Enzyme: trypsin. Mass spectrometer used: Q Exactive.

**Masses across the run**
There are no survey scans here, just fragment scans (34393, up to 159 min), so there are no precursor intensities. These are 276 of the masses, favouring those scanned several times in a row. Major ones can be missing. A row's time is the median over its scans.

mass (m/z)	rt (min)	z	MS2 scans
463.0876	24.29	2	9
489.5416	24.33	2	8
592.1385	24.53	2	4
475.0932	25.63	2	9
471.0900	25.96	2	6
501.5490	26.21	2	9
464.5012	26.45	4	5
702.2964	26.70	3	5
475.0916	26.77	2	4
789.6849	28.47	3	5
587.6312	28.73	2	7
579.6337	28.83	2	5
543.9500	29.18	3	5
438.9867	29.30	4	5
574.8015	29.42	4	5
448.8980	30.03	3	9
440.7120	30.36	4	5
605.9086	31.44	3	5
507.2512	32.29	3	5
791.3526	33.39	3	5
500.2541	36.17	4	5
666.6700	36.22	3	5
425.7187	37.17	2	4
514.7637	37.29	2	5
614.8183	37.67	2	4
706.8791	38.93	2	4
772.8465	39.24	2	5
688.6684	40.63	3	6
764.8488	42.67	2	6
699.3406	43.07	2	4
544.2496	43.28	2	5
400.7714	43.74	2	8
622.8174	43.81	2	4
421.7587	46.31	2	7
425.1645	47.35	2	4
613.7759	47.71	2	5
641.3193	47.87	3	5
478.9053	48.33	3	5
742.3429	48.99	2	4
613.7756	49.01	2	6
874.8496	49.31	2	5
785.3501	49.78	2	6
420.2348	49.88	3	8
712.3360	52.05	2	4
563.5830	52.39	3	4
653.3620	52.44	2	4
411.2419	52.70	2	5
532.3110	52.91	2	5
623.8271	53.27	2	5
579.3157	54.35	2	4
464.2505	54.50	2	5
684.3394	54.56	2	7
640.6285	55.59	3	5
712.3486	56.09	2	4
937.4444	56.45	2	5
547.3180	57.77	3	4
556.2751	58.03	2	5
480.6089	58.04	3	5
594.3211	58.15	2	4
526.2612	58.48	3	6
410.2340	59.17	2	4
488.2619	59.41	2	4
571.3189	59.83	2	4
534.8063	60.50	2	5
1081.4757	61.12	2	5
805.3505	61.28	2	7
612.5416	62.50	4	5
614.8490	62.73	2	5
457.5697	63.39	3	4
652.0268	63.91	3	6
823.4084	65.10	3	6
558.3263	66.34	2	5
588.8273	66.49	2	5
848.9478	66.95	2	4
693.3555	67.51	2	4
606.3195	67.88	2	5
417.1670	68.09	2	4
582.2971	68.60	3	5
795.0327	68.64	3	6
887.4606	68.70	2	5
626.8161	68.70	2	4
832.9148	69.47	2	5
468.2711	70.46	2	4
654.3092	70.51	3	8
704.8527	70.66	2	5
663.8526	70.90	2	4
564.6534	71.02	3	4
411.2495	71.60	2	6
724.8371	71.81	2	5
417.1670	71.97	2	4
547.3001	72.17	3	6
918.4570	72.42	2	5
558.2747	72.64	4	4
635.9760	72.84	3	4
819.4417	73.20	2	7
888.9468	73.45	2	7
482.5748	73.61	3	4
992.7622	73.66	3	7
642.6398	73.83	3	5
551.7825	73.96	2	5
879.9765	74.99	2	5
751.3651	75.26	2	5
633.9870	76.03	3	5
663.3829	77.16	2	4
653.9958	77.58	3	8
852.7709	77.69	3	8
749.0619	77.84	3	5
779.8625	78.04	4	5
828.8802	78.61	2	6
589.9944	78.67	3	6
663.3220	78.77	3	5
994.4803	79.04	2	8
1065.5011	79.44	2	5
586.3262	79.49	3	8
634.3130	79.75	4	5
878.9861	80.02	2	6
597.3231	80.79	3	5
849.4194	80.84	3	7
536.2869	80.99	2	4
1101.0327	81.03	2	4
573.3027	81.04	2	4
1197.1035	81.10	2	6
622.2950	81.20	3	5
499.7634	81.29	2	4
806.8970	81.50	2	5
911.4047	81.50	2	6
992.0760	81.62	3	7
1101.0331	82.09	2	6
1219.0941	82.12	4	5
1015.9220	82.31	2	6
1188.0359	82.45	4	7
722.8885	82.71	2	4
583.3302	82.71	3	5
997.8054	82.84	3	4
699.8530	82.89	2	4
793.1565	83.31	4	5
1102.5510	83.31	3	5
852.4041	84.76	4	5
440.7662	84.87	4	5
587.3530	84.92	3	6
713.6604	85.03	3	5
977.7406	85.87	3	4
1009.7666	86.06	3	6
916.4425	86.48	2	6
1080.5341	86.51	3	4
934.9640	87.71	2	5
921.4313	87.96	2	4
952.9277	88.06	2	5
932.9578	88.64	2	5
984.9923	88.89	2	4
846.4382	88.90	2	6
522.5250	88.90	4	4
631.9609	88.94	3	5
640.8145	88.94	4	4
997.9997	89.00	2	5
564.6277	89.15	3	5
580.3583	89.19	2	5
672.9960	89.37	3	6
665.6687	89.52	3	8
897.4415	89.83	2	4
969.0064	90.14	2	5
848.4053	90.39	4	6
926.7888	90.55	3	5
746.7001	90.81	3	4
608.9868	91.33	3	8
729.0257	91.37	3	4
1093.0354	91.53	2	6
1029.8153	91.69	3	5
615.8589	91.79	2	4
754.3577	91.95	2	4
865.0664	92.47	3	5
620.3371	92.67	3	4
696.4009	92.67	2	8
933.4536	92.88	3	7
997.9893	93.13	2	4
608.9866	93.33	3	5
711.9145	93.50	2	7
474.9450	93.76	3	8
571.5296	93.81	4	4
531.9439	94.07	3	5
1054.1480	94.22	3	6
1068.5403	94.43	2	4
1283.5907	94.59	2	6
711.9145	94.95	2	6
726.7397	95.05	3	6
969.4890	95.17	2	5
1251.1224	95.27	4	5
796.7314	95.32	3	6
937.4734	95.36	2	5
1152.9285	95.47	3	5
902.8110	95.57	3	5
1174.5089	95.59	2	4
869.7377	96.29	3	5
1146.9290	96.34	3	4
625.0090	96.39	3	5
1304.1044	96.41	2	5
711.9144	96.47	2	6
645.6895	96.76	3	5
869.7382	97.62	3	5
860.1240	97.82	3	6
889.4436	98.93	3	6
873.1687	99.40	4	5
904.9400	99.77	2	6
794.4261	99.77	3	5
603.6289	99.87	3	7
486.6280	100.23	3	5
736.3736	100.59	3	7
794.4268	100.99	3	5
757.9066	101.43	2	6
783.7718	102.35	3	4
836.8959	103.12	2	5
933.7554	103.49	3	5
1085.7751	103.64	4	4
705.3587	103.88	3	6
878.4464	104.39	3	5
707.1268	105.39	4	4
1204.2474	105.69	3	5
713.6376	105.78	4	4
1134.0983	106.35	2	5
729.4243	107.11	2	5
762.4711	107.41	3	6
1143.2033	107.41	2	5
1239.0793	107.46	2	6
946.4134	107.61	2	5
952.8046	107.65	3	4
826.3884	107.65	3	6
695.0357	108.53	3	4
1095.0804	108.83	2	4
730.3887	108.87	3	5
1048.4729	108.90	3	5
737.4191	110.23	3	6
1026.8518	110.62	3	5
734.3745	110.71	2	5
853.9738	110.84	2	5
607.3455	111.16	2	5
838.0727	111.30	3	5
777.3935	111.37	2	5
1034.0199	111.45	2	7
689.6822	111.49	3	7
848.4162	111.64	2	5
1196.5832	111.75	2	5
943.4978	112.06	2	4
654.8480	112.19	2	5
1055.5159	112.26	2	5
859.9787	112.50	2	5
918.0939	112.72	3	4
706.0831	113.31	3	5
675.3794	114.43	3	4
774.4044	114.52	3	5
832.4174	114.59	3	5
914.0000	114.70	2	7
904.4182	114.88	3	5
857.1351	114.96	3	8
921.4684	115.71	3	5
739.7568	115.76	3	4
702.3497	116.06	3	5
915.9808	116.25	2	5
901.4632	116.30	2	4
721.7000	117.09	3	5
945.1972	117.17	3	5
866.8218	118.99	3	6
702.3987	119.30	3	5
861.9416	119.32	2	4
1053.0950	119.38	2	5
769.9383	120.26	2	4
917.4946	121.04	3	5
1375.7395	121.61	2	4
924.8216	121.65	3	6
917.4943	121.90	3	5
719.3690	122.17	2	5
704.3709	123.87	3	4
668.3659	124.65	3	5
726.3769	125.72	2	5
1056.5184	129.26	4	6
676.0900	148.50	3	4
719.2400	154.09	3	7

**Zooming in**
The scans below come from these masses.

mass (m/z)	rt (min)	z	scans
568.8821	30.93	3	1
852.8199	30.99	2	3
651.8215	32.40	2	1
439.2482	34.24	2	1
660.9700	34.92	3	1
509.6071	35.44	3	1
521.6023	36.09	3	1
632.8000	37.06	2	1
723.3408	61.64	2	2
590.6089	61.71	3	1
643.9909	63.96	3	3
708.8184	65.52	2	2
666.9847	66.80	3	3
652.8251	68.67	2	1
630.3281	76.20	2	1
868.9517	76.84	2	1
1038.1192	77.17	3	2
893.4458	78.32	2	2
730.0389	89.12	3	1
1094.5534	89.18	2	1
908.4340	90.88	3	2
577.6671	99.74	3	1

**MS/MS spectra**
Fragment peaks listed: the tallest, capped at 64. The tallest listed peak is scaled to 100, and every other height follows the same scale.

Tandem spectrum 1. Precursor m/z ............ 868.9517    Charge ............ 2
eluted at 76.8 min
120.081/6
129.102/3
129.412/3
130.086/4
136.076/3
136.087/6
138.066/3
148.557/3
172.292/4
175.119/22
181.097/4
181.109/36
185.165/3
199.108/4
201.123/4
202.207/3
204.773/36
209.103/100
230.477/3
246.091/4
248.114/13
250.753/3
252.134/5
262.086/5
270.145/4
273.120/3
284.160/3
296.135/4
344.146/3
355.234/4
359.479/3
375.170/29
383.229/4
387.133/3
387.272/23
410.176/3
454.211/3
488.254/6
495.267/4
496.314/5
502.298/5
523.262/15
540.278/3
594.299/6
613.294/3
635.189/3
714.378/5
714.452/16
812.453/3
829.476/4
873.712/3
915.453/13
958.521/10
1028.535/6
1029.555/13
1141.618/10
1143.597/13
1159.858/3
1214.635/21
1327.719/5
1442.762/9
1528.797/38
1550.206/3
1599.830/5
Candidates: {"HASNLANAEDIVDVLR": "confident"}
Peaks accounted for: {"y1": 175.119, "y3": 387.272, "y4": 502.298, "y6": 714.452, "y7": 829.476, "y8": 958.521, "y9": 1029.555, "y10": 1143.597, "y11": 1214.635, "y12": 1327.719, "y14": 1528.797, "y15": 1599.830, "b2": 209.103, "b3": 296.135, "b4": 410.176, "b5": 523.262, "b6": 594.299, "y7-17": 812.453, "a2": 181.109, "a5": 495.267, "internal ASN": 273.120}

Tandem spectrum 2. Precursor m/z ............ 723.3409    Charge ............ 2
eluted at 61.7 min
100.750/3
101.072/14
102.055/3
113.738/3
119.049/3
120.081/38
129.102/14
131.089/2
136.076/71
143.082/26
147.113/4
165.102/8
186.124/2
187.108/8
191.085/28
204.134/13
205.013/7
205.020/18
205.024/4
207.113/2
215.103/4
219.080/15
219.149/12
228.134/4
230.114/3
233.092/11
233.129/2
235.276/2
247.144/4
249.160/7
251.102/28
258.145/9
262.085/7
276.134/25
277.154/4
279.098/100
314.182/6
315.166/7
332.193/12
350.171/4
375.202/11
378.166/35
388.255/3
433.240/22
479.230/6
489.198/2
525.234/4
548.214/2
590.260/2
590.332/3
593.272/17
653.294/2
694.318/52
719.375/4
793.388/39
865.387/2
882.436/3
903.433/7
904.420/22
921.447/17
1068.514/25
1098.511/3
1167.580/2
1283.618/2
Candidates: {"YDVFQVTC[+57.0215]TQGK": "confident"}
Peaks accounted for: {"y1": 147.113, "y2": 204.134, "y3": 332.193, "y4": 433.240, "y5": 593.272, "y6": 694.318, "y7": 793.388, "y8": 921.447, "y9": 1068.514, "y10": 1167.580, "b2": 279.098, "b3": 378.166, "b4": 525.234, "b5": 653.294, "y1-18": 129.102, "y2-18": 186.124, "y2-17": 187.108, "y3-18": 314.182, "y3-17": 315.166, "y8-18": 903.433, "y8-17": 904.420, "a2": 251.102, "a3": 350.171, "internal DV": 215.103, "internal VF-28": 219.149, "internal QV": 228.134, "internal TQ": 230.114, "internal VF": 247.144, "internal TC[+57.0215]": 262.085, "internal FQ": 276.134, "internal VFQ": 375.202, "immonium Q": 101.072, "immonium F": 120.081, "immonium Y": 136.076}
Probably co-isolated: SMESEYEMALQK/2 at m/z 723.32, with b2 219.080, y3 388.255, y5 590.332, y6 719.375, y7 882.436, y9 1098.511

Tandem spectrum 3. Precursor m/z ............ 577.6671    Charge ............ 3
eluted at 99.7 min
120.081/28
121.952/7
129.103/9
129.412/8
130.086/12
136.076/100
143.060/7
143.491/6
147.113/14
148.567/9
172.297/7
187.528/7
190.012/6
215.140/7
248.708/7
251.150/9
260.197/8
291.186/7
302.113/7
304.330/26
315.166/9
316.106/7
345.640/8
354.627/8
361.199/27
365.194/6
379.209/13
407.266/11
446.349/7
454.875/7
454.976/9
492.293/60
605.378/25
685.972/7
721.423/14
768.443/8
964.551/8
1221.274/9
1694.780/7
Candidates: {"HLQIIYEINSIFLK": "confident"}
Peaks accounted for: {"y1": 147.113, "y2": 260.197, "y3": 407.266, "y6": 721.423, "b2": 251.150, "b3": 379.209, "b4": 492.293, "b5": 605.378, "b6": 768.443, "y1-18": 129.103, "y1-17": 130.086, "b3-18": 361.199, "internal INS": 315.166, "immonium F": 120.081, "immonium Y": 136.076}

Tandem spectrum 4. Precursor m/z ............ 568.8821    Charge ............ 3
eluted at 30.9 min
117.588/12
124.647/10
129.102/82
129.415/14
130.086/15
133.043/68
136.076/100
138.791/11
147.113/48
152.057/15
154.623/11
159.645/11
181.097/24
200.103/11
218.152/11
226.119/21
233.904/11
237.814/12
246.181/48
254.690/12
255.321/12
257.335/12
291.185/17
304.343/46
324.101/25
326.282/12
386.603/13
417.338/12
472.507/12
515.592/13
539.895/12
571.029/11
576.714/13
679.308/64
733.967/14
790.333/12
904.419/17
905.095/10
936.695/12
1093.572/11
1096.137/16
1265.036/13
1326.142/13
Candidates: {"YC[+57.0215]DDSC[+57.0215]PQTC[+57.0215]GDVK": "probable"}
Peaks accounted for: {"y1": 147.113, "y2": 246.181, "y6": 679.308, "y8": 904.419, "b2": 324.101, "y1-18": 129.102, "y1-17": 130.086, "y7-17": 790.333, "immonium C(cam)": 133.043, "immonium Y": 136.076}

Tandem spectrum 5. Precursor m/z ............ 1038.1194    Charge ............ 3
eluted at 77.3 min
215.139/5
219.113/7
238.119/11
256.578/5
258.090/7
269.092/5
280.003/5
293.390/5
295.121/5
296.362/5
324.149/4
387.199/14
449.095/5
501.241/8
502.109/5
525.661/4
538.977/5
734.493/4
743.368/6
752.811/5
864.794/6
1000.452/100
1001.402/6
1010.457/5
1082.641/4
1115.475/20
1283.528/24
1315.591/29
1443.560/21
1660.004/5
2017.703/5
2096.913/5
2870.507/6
Candidates: {"FAYAWRDEEDC[+57.0215]PSAVSLDPC[+57.0215]LENPDR": "probable"}
Peaks accounted for: {"y3": 387.199, "y4": 501.241, "y6": 743.368, "y8": 1000.452, "y9": 1115.475, "y11": 1315.591, "b2": 219.113, "b10": 1283.528, "b11": 1443.560, "internal C[+57.0215]P": 258.090}

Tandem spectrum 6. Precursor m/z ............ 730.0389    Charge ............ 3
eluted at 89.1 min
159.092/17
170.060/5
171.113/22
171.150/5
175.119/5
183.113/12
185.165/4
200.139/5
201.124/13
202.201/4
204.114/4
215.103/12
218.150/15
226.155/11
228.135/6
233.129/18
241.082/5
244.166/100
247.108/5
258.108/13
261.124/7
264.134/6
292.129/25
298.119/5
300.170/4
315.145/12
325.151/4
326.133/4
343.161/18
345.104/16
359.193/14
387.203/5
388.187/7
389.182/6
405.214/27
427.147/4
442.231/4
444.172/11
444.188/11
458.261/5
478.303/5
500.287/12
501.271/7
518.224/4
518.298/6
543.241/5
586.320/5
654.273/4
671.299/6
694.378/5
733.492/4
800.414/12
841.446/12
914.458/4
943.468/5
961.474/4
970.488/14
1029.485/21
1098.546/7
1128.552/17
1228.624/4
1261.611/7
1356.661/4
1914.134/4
Candidates: {"QYIIWQEVVDNDVQVDPK": "confident"}
Peaks accounted for: {"y2": 244.166, "y3": 359.193, "y4": 458.261, "y5": 586.320, "y7": 800.414, "y8": 914.458, "y9": 1029.485, "y10": 1128.552, "y12": 1356.661, "b2": 292.129, "b3": 405.214, "b4": 518.298, "b7": 961.474, "y2-18": 226.155, "b3-18": 387.203, "b3-17": 388.187, "b4-18": 500.287, "b4-17": 501.271, "b7-18": 943.468, "a2": 264.134, "internal VQ-28": 200.139, "internal VD": 215.103, "internal VQ": 228.135, "internal QE": 258.108, "internal IW": 300.170, "internal WQ": 315.145, "internal DVQ": 343.161, "internal DND": 345.104, "internal DVQV": 442.231, "internal VDND": 444.172, "internal WQE": 444.188, "immonium W": 159.092}
Probably co-isolated: TPYQEFTDFLAK/2 at m/z 730.36, with y2 218.150, y4 478.303, y6 694.378, y7 841.446, y8 970.488, y9 1098.546, y10 1261.611

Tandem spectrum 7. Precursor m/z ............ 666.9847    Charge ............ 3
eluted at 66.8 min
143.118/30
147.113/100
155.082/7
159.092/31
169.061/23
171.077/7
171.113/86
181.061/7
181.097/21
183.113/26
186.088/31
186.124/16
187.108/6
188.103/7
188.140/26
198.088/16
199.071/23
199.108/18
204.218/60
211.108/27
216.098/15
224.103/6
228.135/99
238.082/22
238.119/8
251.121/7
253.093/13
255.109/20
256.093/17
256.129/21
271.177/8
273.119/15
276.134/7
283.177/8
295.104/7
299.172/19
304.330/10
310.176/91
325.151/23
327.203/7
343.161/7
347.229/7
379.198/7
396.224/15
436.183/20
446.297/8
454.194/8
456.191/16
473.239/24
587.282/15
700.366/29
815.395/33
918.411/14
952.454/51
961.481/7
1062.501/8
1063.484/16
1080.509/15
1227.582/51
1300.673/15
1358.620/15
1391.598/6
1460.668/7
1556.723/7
Candidates: {"LGQSGPTMFQHDLNYYK": "confident"}
Peaks accounted for: {"y1": 147.113, "y2": 310.176, "y3": 473.239, "y4": 587.282, "y5": 700.366, "y6": 815.395, "y7": 952.454, "y8": 1080.509, "y9": 1227.582, "y10": 1358.620, "y12": 1556.723, "b2": 171.113, "b3": 299.172, "y8-18": 1062.501, "y8-17": 1063.484, "b16-17^2": 918.411, "a2": 143.118, "a3": 271.177, "internal GP": 155.082, "internal PT-18": 181.097, "internal GQ": 186.088, "internal QS-28": 188.103, "internal QS-18": 198.088, "internal PT": 199.108, "internal QS": 216.098, "internal LN": 228.135, "internal GPT-18": 238.119, "internal HD": 253.093, "internal GQS-18": 255.109, "internal GPT": 256.129, "internal GQS": 273.119, "internal FQ": 276.134, "internal DLN": 343.161}

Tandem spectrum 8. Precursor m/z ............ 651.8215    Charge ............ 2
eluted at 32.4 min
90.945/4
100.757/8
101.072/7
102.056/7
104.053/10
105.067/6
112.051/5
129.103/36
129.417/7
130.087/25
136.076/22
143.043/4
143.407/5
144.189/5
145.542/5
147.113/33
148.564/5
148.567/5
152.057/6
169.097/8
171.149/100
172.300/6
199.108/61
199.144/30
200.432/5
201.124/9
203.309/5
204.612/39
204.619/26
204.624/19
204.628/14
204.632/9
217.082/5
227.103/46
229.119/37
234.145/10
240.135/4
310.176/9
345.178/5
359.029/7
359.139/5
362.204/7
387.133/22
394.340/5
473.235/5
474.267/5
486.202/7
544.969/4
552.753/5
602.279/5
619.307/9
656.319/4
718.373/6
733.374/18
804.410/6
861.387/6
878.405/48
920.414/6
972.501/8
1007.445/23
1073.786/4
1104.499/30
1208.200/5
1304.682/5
Candidates: {"VVPEC[+57.0215]VQEQSK": "confident"}
Peaks accounted for: {"y1": 147.113, "y2": 234.145, "y3": 362.204, "y5": 619.307, "y6": 718.373, "y7": 878.405, "y8": 1007.445, "y9": 1104.499, "y9^2": 552.753, "b2": 199.144, "y1-18": 129.103, "y1-17": 130.087, "y3-17": 345.178, "y4-18": 473.235, "a2": 171.149, "internal PEC[+57.0215]": 387.133, "internal VPEC[+57.0215]": 486.202, "immonium Q": 101.072, "immonium E": 102.056}

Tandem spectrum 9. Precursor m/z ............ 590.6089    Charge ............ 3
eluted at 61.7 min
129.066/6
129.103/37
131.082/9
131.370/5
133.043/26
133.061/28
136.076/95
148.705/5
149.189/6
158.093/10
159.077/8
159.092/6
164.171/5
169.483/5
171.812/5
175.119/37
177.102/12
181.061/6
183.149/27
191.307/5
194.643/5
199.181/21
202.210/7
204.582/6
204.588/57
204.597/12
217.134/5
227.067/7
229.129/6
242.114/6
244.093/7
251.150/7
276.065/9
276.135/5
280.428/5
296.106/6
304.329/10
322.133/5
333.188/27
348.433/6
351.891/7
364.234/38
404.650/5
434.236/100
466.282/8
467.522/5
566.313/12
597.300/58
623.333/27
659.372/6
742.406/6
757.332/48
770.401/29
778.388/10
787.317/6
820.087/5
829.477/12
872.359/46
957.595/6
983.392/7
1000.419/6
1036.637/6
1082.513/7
Candidates: {"LLHMAGFQDC[+57.0215]YTSAR": "confident"}
Peaks accounted for: {"y1": 175.119, "y3": 333.188, "y4": 434.236, "y5": 597.300, "y6": 757.332, "y7": 872.359, "y8": 1000.419, "b3": 364.234, "b5": 566.313, "b6": 623.333, "b7": 770.401, "y1-17": 158.093, "y2-17": 229.129, "y8-17": 983.392, "a2": 199.181, "a7": 742.406, "internal AG": 129.066, "internal SA-28": 131.082, "internal SA": 159.077, "internal QD": 244.093, "internal LH": 251.150, "internal DC[+57.0215]": 276.065, "internal FQ": 276.135, "immonium C(cam)": 133.043, "immonium Y": 136.076}

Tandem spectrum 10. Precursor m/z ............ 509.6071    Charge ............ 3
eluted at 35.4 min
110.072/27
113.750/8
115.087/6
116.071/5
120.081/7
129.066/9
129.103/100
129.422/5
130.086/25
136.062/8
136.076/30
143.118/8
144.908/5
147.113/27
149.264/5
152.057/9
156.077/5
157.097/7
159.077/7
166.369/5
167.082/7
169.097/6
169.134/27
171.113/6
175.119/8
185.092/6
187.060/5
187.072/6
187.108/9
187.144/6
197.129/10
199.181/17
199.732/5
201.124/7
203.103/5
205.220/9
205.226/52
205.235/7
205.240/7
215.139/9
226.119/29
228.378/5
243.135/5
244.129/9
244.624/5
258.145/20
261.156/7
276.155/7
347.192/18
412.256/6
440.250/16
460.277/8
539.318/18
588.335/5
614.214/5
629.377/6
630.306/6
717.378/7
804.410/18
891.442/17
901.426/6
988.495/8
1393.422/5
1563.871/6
Candidates: {"VDKPVPSSEQLAEK": "confident"}
Peaks accounted for: {"y1": 147.113, "y2": 276.155, "y3": 347.192, "y4": 460.277, "y5": 588.335, "y6": 717.378, "y7": 804.410, "y8": 891.442, "y9": 988.495, "b4": 440.250, "b5": 539.318, "y1-18": 129.103, "y1-17": 130.086, "y2-18": 258.145, "b5-18^2": 261.156, "a2": 187.108, "a4": 412.256}

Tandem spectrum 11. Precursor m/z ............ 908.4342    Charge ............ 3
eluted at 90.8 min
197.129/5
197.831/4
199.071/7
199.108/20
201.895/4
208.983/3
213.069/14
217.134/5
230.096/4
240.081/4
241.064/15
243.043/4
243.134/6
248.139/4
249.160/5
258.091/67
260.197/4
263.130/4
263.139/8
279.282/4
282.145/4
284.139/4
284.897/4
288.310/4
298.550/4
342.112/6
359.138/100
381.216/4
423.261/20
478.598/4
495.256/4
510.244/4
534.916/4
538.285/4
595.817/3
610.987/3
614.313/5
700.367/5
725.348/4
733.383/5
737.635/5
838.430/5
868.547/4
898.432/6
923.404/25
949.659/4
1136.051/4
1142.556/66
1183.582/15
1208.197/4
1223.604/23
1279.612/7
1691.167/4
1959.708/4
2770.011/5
Candidates: {"C[+57.0215]PTPPSVNTELTFHPFSC[+57.0215]LDYLK": "probable"}
Peaks accounted for: {"y2": 260.197, "y3": 423.261, "y4": 538.285, "y7": 898.432, "y9": 1142.556, "y10": 1279.612, "b2": 258.091, "b3": 359.138, "b2-18": 240.081, "a2": 230.096, "internal PT": 199.108, "internal EL": 243.134, "internal PPS": 282.145, "internal PPSV": 381.216, "internal PPSVN": 495.256}

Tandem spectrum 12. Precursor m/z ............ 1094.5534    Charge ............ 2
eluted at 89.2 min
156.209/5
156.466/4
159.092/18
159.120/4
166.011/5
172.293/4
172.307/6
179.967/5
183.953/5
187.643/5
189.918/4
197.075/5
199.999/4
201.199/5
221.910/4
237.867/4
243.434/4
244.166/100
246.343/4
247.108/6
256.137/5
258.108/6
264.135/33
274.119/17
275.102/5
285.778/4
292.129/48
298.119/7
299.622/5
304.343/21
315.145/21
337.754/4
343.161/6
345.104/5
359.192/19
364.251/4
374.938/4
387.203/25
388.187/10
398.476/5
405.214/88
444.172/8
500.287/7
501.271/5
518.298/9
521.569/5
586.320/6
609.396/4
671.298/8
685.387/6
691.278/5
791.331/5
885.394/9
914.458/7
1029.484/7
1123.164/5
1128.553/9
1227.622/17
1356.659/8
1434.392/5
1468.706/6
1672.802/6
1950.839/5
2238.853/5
Same neutral mass as scan 6, at another charge and at about the same time. The peaks in common include scan 6's b4, y2, y3, y5, y8, y9, y10 and y12.
Candidates: {"QYIIWQEVVDNDVQVDPK": "confident"}
Peaks accounted for: {"y2": 244.166, "y3": 359.192, "y5": 586.320, "y6": 685.387, "y8": 914.458, "y9": 1029.484, "y10": 1128.553, "y11": 1227.622, "y12": 1356.659, "b2": 292.129, "b3": 405.214, "b4": 518.298, "b2-18": 274.119, "b2-17": 275.102, "b3-18": 387.203, "b3-17": 388.187, "b4-18": 500.287, "b4-17": 501.271, "a2": 264.135, "internal QE": 258.108, "internal WQ": 315.145, "internal DVQ": 343.161, "internal DND": 345.104, "internal VDND": 444.172, "immonium W": 159.092}

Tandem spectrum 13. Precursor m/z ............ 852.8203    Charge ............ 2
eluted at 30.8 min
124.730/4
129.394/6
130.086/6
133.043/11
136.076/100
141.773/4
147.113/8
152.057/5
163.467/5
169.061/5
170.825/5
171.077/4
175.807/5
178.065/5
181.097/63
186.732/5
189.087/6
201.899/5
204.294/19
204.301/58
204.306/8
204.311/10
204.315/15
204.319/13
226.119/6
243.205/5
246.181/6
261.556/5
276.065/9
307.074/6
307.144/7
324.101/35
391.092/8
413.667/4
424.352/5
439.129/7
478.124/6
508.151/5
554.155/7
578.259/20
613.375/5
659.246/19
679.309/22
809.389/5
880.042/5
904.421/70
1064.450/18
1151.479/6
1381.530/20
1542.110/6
The same neutral mass as scan 4, in a different charge state and at about the same time. The peaks in common include that scan's b2, y1, y2, y6 and y8.
Candidates: {"YC[+57.0215]DDSC[+57.0215]PQTC[+57.0215]GDVK": "confident"}
Peaks accounted for: {"y1": 147.113, "y2": 246.181, "y5": 578.259, "y6": 679.309, "y8": 904.421, "y9": 1064.450, "y10": 1151.479, "y12": 1381.530, "b2": 324.101, "b3": 439.129, "b4": 554.155, "y1-17": 130.086, "internal PQ": 226.119, "internal C[+57.0215]D": 276.065, "internal C[+57.0215]DD": 391.092, "internal C[+57.0215]DDS": 478.124, "internal PQTC[+57.0215]GD": 659.246, "immonium C(cam)": 133.043, "immonium Y": 136.076}

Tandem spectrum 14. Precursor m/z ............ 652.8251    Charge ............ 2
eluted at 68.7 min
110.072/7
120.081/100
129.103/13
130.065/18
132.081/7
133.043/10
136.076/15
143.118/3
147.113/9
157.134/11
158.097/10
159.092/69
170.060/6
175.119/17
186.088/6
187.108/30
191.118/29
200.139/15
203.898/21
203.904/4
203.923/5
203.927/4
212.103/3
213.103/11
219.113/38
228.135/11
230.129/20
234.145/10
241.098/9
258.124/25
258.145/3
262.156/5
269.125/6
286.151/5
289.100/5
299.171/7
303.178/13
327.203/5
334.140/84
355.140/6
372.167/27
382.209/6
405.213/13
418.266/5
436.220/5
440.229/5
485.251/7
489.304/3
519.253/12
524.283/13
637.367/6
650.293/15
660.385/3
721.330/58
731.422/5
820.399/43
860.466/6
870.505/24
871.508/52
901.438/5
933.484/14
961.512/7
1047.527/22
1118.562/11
Candidates: {"WANLVAMSEQR": "confident"}
Peaks accounted for: {"y1": 175.119, "y2": 303.178, "y4": 519.253, "y5": 650.293, "y6": 721.330, "y7": 820.399, "y8": 933.484, "y9": 1047.527, "y10": 1118.562, "b2": 258.124, "b3": 372.167, "b4": 485.251, "y2-17": 286.151, "b3-17": 355.140, "a2": 230.129, "internal ANL": 299.171, "internal NLV": 327.203, "immonium W": 159.092}
Probably co-isolated: FADVPNGLAAISK/2 at m/z 651.86, with y1 147.113, b2 219.113, y2 234.145, b3 334.140, y4 418.266, y5 489.304, y9 870.505

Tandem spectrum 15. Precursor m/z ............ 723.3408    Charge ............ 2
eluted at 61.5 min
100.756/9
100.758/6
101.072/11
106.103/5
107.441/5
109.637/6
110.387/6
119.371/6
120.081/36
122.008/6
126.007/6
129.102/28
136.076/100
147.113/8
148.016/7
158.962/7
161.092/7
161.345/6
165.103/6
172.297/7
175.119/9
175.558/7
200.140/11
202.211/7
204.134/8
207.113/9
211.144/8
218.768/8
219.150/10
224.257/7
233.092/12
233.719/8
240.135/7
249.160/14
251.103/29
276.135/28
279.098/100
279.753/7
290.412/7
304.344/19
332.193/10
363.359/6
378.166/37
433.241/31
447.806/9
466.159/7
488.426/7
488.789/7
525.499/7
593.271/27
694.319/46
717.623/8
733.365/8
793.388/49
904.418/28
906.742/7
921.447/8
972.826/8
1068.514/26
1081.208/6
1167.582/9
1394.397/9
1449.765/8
Same precursor as scan 2 and at about the same time. Recurring here: scan 2's y3, y4, y5, y6, y7, y8, y9 and y10.
Candidates: {"YDVFQVTC[+57.0215]TQGK": "confident"}
Peaks accounted for: {"y1": 147.113, "y2": 204.134, "y3": 332.193, "y4": 433.241, "y5": 593.271, "y6": 694.319, "y7": 793.388, "y8": 921.447, "y9": 1068.514, "y10": 1167.582, "b2": 279.098, "b3": 378.166, "y1-18": 129.102, "y8-17": 904.418, "a2": 251.103, "internal FQ": 276.135, "immonium Q": 101.072, "immonium F": 120.081, "immonium Y": 136.076}

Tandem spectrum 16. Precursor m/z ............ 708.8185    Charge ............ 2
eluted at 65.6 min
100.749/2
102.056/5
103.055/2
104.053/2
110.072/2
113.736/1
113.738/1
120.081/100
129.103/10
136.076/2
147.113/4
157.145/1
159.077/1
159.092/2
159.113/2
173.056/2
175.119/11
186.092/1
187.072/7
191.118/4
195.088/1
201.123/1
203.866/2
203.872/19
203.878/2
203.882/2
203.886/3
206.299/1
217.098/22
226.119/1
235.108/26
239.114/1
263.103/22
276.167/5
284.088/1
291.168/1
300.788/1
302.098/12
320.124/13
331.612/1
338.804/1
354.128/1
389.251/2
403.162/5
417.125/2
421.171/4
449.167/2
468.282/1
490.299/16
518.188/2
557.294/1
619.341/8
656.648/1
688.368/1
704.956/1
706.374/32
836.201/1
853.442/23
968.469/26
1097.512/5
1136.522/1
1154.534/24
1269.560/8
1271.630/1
Candidates: {"FDGEDFSETLTR": "confident"}
Peaks accounted for: {"y1": 175.119, "y2": 276.167, "y3": 389.251, "y4": 490.299, "y5": 619.341, "y6": 706.374, "y7": 853.442, "y8": 968.469, "y9": 1097.512, "y10": 1154.534, "y11": 1269.560, "b2": 263.103, "b3": 320.124, "b4": 449.167, "y6-18": 688.368, "y10-18": 1136.522, "a2": 235.108, "a4": 421.171, "internal GE-28": 159.077, "internal DG": 173.056, "internal GE": 187.072, "internal DGE-18": 284.088, "internal DGE": 302.098, "internal DGED": 417.125, "immonium E": 102.056, "immonium F": 120.081}

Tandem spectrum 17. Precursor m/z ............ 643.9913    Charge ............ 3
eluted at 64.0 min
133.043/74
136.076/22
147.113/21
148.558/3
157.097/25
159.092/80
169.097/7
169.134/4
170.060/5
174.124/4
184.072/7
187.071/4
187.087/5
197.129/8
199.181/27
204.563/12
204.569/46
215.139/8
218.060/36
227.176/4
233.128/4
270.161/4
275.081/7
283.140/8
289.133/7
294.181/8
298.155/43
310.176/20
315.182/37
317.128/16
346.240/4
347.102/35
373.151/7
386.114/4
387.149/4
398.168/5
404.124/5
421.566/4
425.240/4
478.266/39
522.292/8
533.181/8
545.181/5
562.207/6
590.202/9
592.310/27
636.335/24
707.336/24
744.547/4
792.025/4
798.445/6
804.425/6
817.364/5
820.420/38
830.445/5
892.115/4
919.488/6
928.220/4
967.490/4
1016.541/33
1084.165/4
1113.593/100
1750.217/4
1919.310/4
Candidates: {"VGC[+57.0215]GEWKPPVIDNPAYK": "confident"}
Peaks accounted for: {"y1": 147.113, "y2": 310.176, "y4": 478.266, "y5": 592.310, "y6": 707.336, "y7": 820.420, "y8": 919.488, "y9": 1016.541, "y10": 1113.593, "b2": 157.097, "b3": 317.128, "b7": 817.364, "a3": 289.133, "internal PA": 169.097, "internal PV-28": 169.134, "internal GE": 187.071, "internal PV": 197.129, "internal GC[+57.0215]": 218.060, "internal GC[+57.0215]G": 275.081, "internal NPA": 283.140, "internal PPV": 294.181, "internal WK": 315.182, "internal C[+57.0215]GE": 347.102, "internal GEW": 373.151, "internal DNPA": 398.168, "internal GC[+57.0215]GE": 404.124, "internal PVID": 425.240, "internal PPVID": 522.292, "internal C[+57.0215]GEW": 533.181, "internal PPVIDN": 636.335, "immonium C(cam)": 133.043, "immonium Y": 136.076, "immonium W": 159.092}

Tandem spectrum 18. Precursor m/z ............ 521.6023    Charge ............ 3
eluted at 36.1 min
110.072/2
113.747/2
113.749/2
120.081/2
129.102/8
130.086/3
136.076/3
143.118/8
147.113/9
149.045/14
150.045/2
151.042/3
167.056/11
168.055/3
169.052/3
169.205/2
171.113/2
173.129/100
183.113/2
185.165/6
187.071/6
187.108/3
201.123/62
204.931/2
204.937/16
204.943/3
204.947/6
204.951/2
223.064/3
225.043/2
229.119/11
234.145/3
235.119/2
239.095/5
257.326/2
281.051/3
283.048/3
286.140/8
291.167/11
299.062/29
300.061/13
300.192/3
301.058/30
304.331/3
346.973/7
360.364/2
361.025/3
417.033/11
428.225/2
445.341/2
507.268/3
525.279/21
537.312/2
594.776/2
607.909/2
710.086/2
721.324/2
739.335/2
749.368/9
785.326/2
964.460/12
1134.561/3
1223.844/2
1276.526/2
Candidates: {"SLVEGLSQSHPHGSK": "confident"}
Peaks accounted for: {"y1": 147.113, "y2": 234.145, "y3": 291.167, "y4": 428.225, "y5": 525.279, "y7": 749.368, "y9": 964.460, "y11": 1134.561, "b2": 201.123, "b3": 300.192, "y1-18": 129.102, "y1-17": 130.086, "y5-18": 507.268, "b2-18": 183.113, "a2": 173.129, "internal GL-28": 143.118, "internal GL": 171.113, "internal EG": 187.071, "internal VE": 229.119, "internal HP": 235.119, "internal VEG": 286.140, "immonium H": 110.072}

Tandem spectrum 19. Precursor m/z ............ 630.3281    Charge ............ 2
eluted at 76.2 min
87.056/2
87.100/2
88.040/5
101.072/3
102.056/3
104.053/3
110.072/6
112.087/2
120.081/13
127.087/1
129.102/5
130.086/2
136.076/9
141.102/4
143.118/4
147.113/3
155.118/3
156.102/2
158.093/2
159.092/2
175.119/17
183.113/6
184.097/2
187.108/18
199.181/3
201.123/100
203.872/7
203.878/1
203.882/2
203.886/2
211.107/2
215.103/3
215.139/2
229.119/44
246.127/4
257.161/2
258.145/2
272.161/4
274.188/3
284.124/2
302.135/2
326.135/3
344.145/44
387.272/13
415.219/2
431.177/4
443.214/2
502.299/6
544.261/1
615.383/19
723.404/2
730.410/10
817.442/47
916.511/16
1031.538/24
Candidates: {"DLDVSDIDLVR": "confident"}
Peaks accounted for: {"y1": 175.119, "y2": 274.188, "y3": 387.272, "y4": 502.299, "y5": 615.383, "y6": 730.410, "y7": 817.442, "y8": 916.511, "y9": 1031.538, "b2": 229.119, "b3": 344.145, "b4": 443.214, "y1-17": 158.093, "y2-17": 257.161, "b2-18": 211.107, "b3-18": 326.135, "a1": 88.040, "a2": 201.123, "a4": 415.219, "internal VS": 187.108, "internal DV": 215.103, "internal DVS-18": 284.124, "internal DVS": 302.135, "internal SDID": 431.177, "immonium R-17": 112.087}

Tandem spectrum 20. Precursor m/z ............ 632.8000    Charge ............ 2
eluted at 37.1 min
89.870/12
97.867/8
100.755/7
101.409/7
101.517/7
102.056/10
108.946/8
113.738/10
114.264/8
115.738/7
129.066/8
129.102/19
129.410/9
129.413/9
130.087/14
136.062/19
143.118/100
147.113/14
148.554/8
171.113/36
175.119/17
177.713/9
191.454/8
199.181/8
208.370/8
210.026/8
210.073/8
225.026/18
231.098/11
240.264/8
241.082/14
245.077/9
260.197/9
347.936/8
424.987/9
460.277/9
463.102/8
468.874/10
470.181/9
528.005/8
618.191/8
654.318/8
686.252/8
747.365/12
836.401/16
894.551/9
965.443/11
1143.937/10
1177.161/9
Candidates: {"GIEESSSDAELK": "confident"}
Peaks accounted for: {"y1": 147.113, "y2": 260.197, "y4": 460.277, "y8": 836.401, "y9": 965.443, "b2": 171.113, "y1-18": 129.102, "y1-17": 130.087, "a2": 143.118, "immonium E": 102.056}

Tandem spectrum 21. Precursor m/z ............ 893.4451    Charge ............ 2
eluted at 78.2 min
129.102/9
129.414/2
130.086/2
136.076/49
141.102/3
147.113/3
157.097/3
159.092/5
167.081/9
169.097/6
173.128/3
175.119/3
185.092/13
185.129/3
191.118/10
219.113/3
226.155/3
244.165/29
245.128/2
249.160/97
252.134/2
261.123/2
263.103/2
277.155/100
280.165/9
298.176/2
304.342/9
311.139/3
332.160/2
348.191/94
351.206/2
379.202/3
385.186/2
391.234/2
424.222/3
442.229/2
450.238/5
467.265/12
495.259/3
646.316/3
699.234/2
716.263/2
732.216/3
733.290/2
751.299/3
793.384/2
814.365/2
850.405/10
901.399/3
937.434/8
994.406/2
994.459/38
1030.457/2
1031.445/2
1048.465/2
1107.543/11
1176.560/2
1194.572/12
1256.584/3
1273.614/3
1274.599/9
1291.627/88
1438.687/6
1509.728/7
Candidates: {"YIAFPSIGSGSNNSFPK": "confident"}
Peaks accounted for: {"y1": 147.113, "y2": 244.165, "y3": 391.234, "y7": 793.384, "y8": 850.405, "y9": 937.434, "y10": 994.459, "y11": 1107.543, "y13": 1291.627, "y13^2": 646.316, "y14": 1438.687, "y15": 1509.728, "b2": 277.155, "b3": 348.191, "b4": 495.259, "b12": 1194.572, "y1-18": 129.102, "y1-17": 130.086, "y2-18": 226.155, "y13-18": 1273.614, "y13-17": 1274.599, "b12-18": 1176.560, "a2": 249.160, "a4": 467.265, "internal PS-28": 157.097, "internal PS-18": 167.081, "internal PS": 185.092, "internal IA": 185.129, "internal AF-28": 191.118, "internal AF": 219.113, "internal FP": 245.128, "internal PSI-18": 280.165, "internal PSI": 298.176, "internal FPS": 332.160, "internal PSIGS": 442.229, "immonium Y": 136.076}

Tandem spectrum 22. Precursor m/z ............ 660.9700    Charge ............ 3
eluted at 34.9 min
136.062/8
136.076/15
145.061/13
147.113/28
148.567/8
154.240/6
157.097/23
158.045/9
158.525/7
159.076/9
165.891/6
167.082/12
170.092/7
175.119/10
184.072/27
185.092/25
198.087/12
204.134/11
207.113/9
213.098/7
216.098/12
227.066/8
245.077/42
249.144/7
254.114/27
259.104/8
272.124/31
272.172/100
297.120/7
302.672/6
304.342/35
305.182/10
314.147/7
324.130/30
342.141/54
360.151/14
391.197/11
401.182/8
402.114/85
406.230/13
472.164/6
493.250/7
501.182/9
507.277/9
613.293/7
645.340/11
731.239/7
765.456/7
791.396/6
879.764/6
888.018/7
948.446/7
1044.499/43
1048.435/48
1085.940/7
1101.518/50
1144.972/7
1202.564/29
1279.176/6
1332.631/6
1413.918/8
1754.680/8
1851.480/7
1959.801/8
Candidates: {"GSGGTPSSFTGPSTDHTTGTK at M+1": "confident"}
Peaks accounted for: {"y1": 147.113, "y3": 305.182, "y4": 406.230, "y5": 507.277, "y10": 1044.499, "y11": 1101.518, "y12": 1202.564, "b2": 145.061, "b4": 259.104, "b5": 360.151, "b3-18": 184.072, "b5-18": 342.141, "internal GGT-18": 198.087, "internal GGT": 216.098, "internal PSS-18": 254.114, "internal PSS": 272.124}

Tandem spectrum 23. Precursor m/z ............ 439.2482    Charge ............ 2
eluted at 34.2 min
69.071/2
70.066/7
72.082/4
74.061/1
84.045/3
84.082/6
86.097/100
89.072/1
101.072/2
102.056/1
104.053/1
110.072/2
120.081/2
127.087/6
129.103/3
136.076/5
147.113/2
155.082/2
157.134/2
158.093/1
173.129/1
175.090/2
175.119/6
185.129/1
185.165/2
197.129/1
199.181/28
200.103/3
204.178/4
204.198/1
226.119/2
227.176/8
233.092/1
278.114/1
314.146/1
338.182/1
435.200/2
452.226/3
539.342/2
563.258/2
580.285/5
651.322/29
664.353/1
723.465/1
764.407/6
Candidates: {"ILAQNYR": "confident"}
Peaks accounted for: {"y1": 175.119, "y2": 338.182, "y3": 452.226, "y4": 580.285, "y5": 651.322, "y6": 764.407, "b2": 227.176, "y1-17": 158.093, "y3-17": 435.200, "y4-17": 563.258, "a2": 199.181, "internal LA-28": 157.134, "internal LA": 185.129, "internal AQ": 200.103, "internal NY": 278.114, "internal AQN": 314.146, "immonium Q-17": 84.045, "immonium L/I": 86.097, "immonium Q": 101.072, "immonium Y": 136.076}

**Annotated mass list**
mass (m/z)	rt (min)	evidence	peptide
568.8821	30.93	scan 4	YC[+57.0215]DDSC[+57.0215]PQTC[+57.0215]GDVK
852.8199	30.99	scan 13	YC[+57.0215]DDSC[+57.0215]PQTC[+57.0215]GDVK
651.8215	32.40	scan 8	VVPEC[+57.0215]VQEQSK
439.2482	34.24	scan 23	ILAQNYR
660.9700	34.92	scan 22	GSGGTPSSFTGPSTDHTTGTK at M+1
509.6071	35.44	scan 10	VDKPVPSSEQLAEK
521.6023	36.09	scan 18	SLVEGLSQSHPHGSK
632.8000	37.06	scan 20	GIEESSSDAELK
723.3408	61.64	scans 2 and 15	YDVFQVTC[+57.0215]TQGK
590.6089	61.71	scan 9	LLHMAGFQDC[+57.0215]YTSAR
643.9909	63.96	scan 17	VGC[+57.0215]GEWKPPVIDNPAYK
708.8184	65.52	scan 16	FDGEDFSETLTR
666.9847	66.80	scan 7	LGQSGPTMFQHDLNYYK
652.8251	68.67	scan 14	WANLVAMSEQR
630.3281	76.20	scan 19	DLDVSDIDLVR
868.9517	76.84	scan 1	HASNLANAEDIVDVLR
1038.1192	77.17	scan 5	FAYAWRDEEDC[+57.0215]PSAVSLDPC[+57.0215]LENPDR
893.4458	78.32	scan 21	YIAFPSIGSGSNNSFPK
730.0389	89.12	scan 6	QYIIWQEVVDNDVQVDPK
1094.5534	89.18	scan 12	QYIIWQEVVDNDVQVDPK
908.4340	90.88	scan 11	C[+57.0215]PTPPSVNTELTFHPFSC[+57.0215]LDYLK
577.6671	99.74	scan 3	HLQIIYEINSIFLK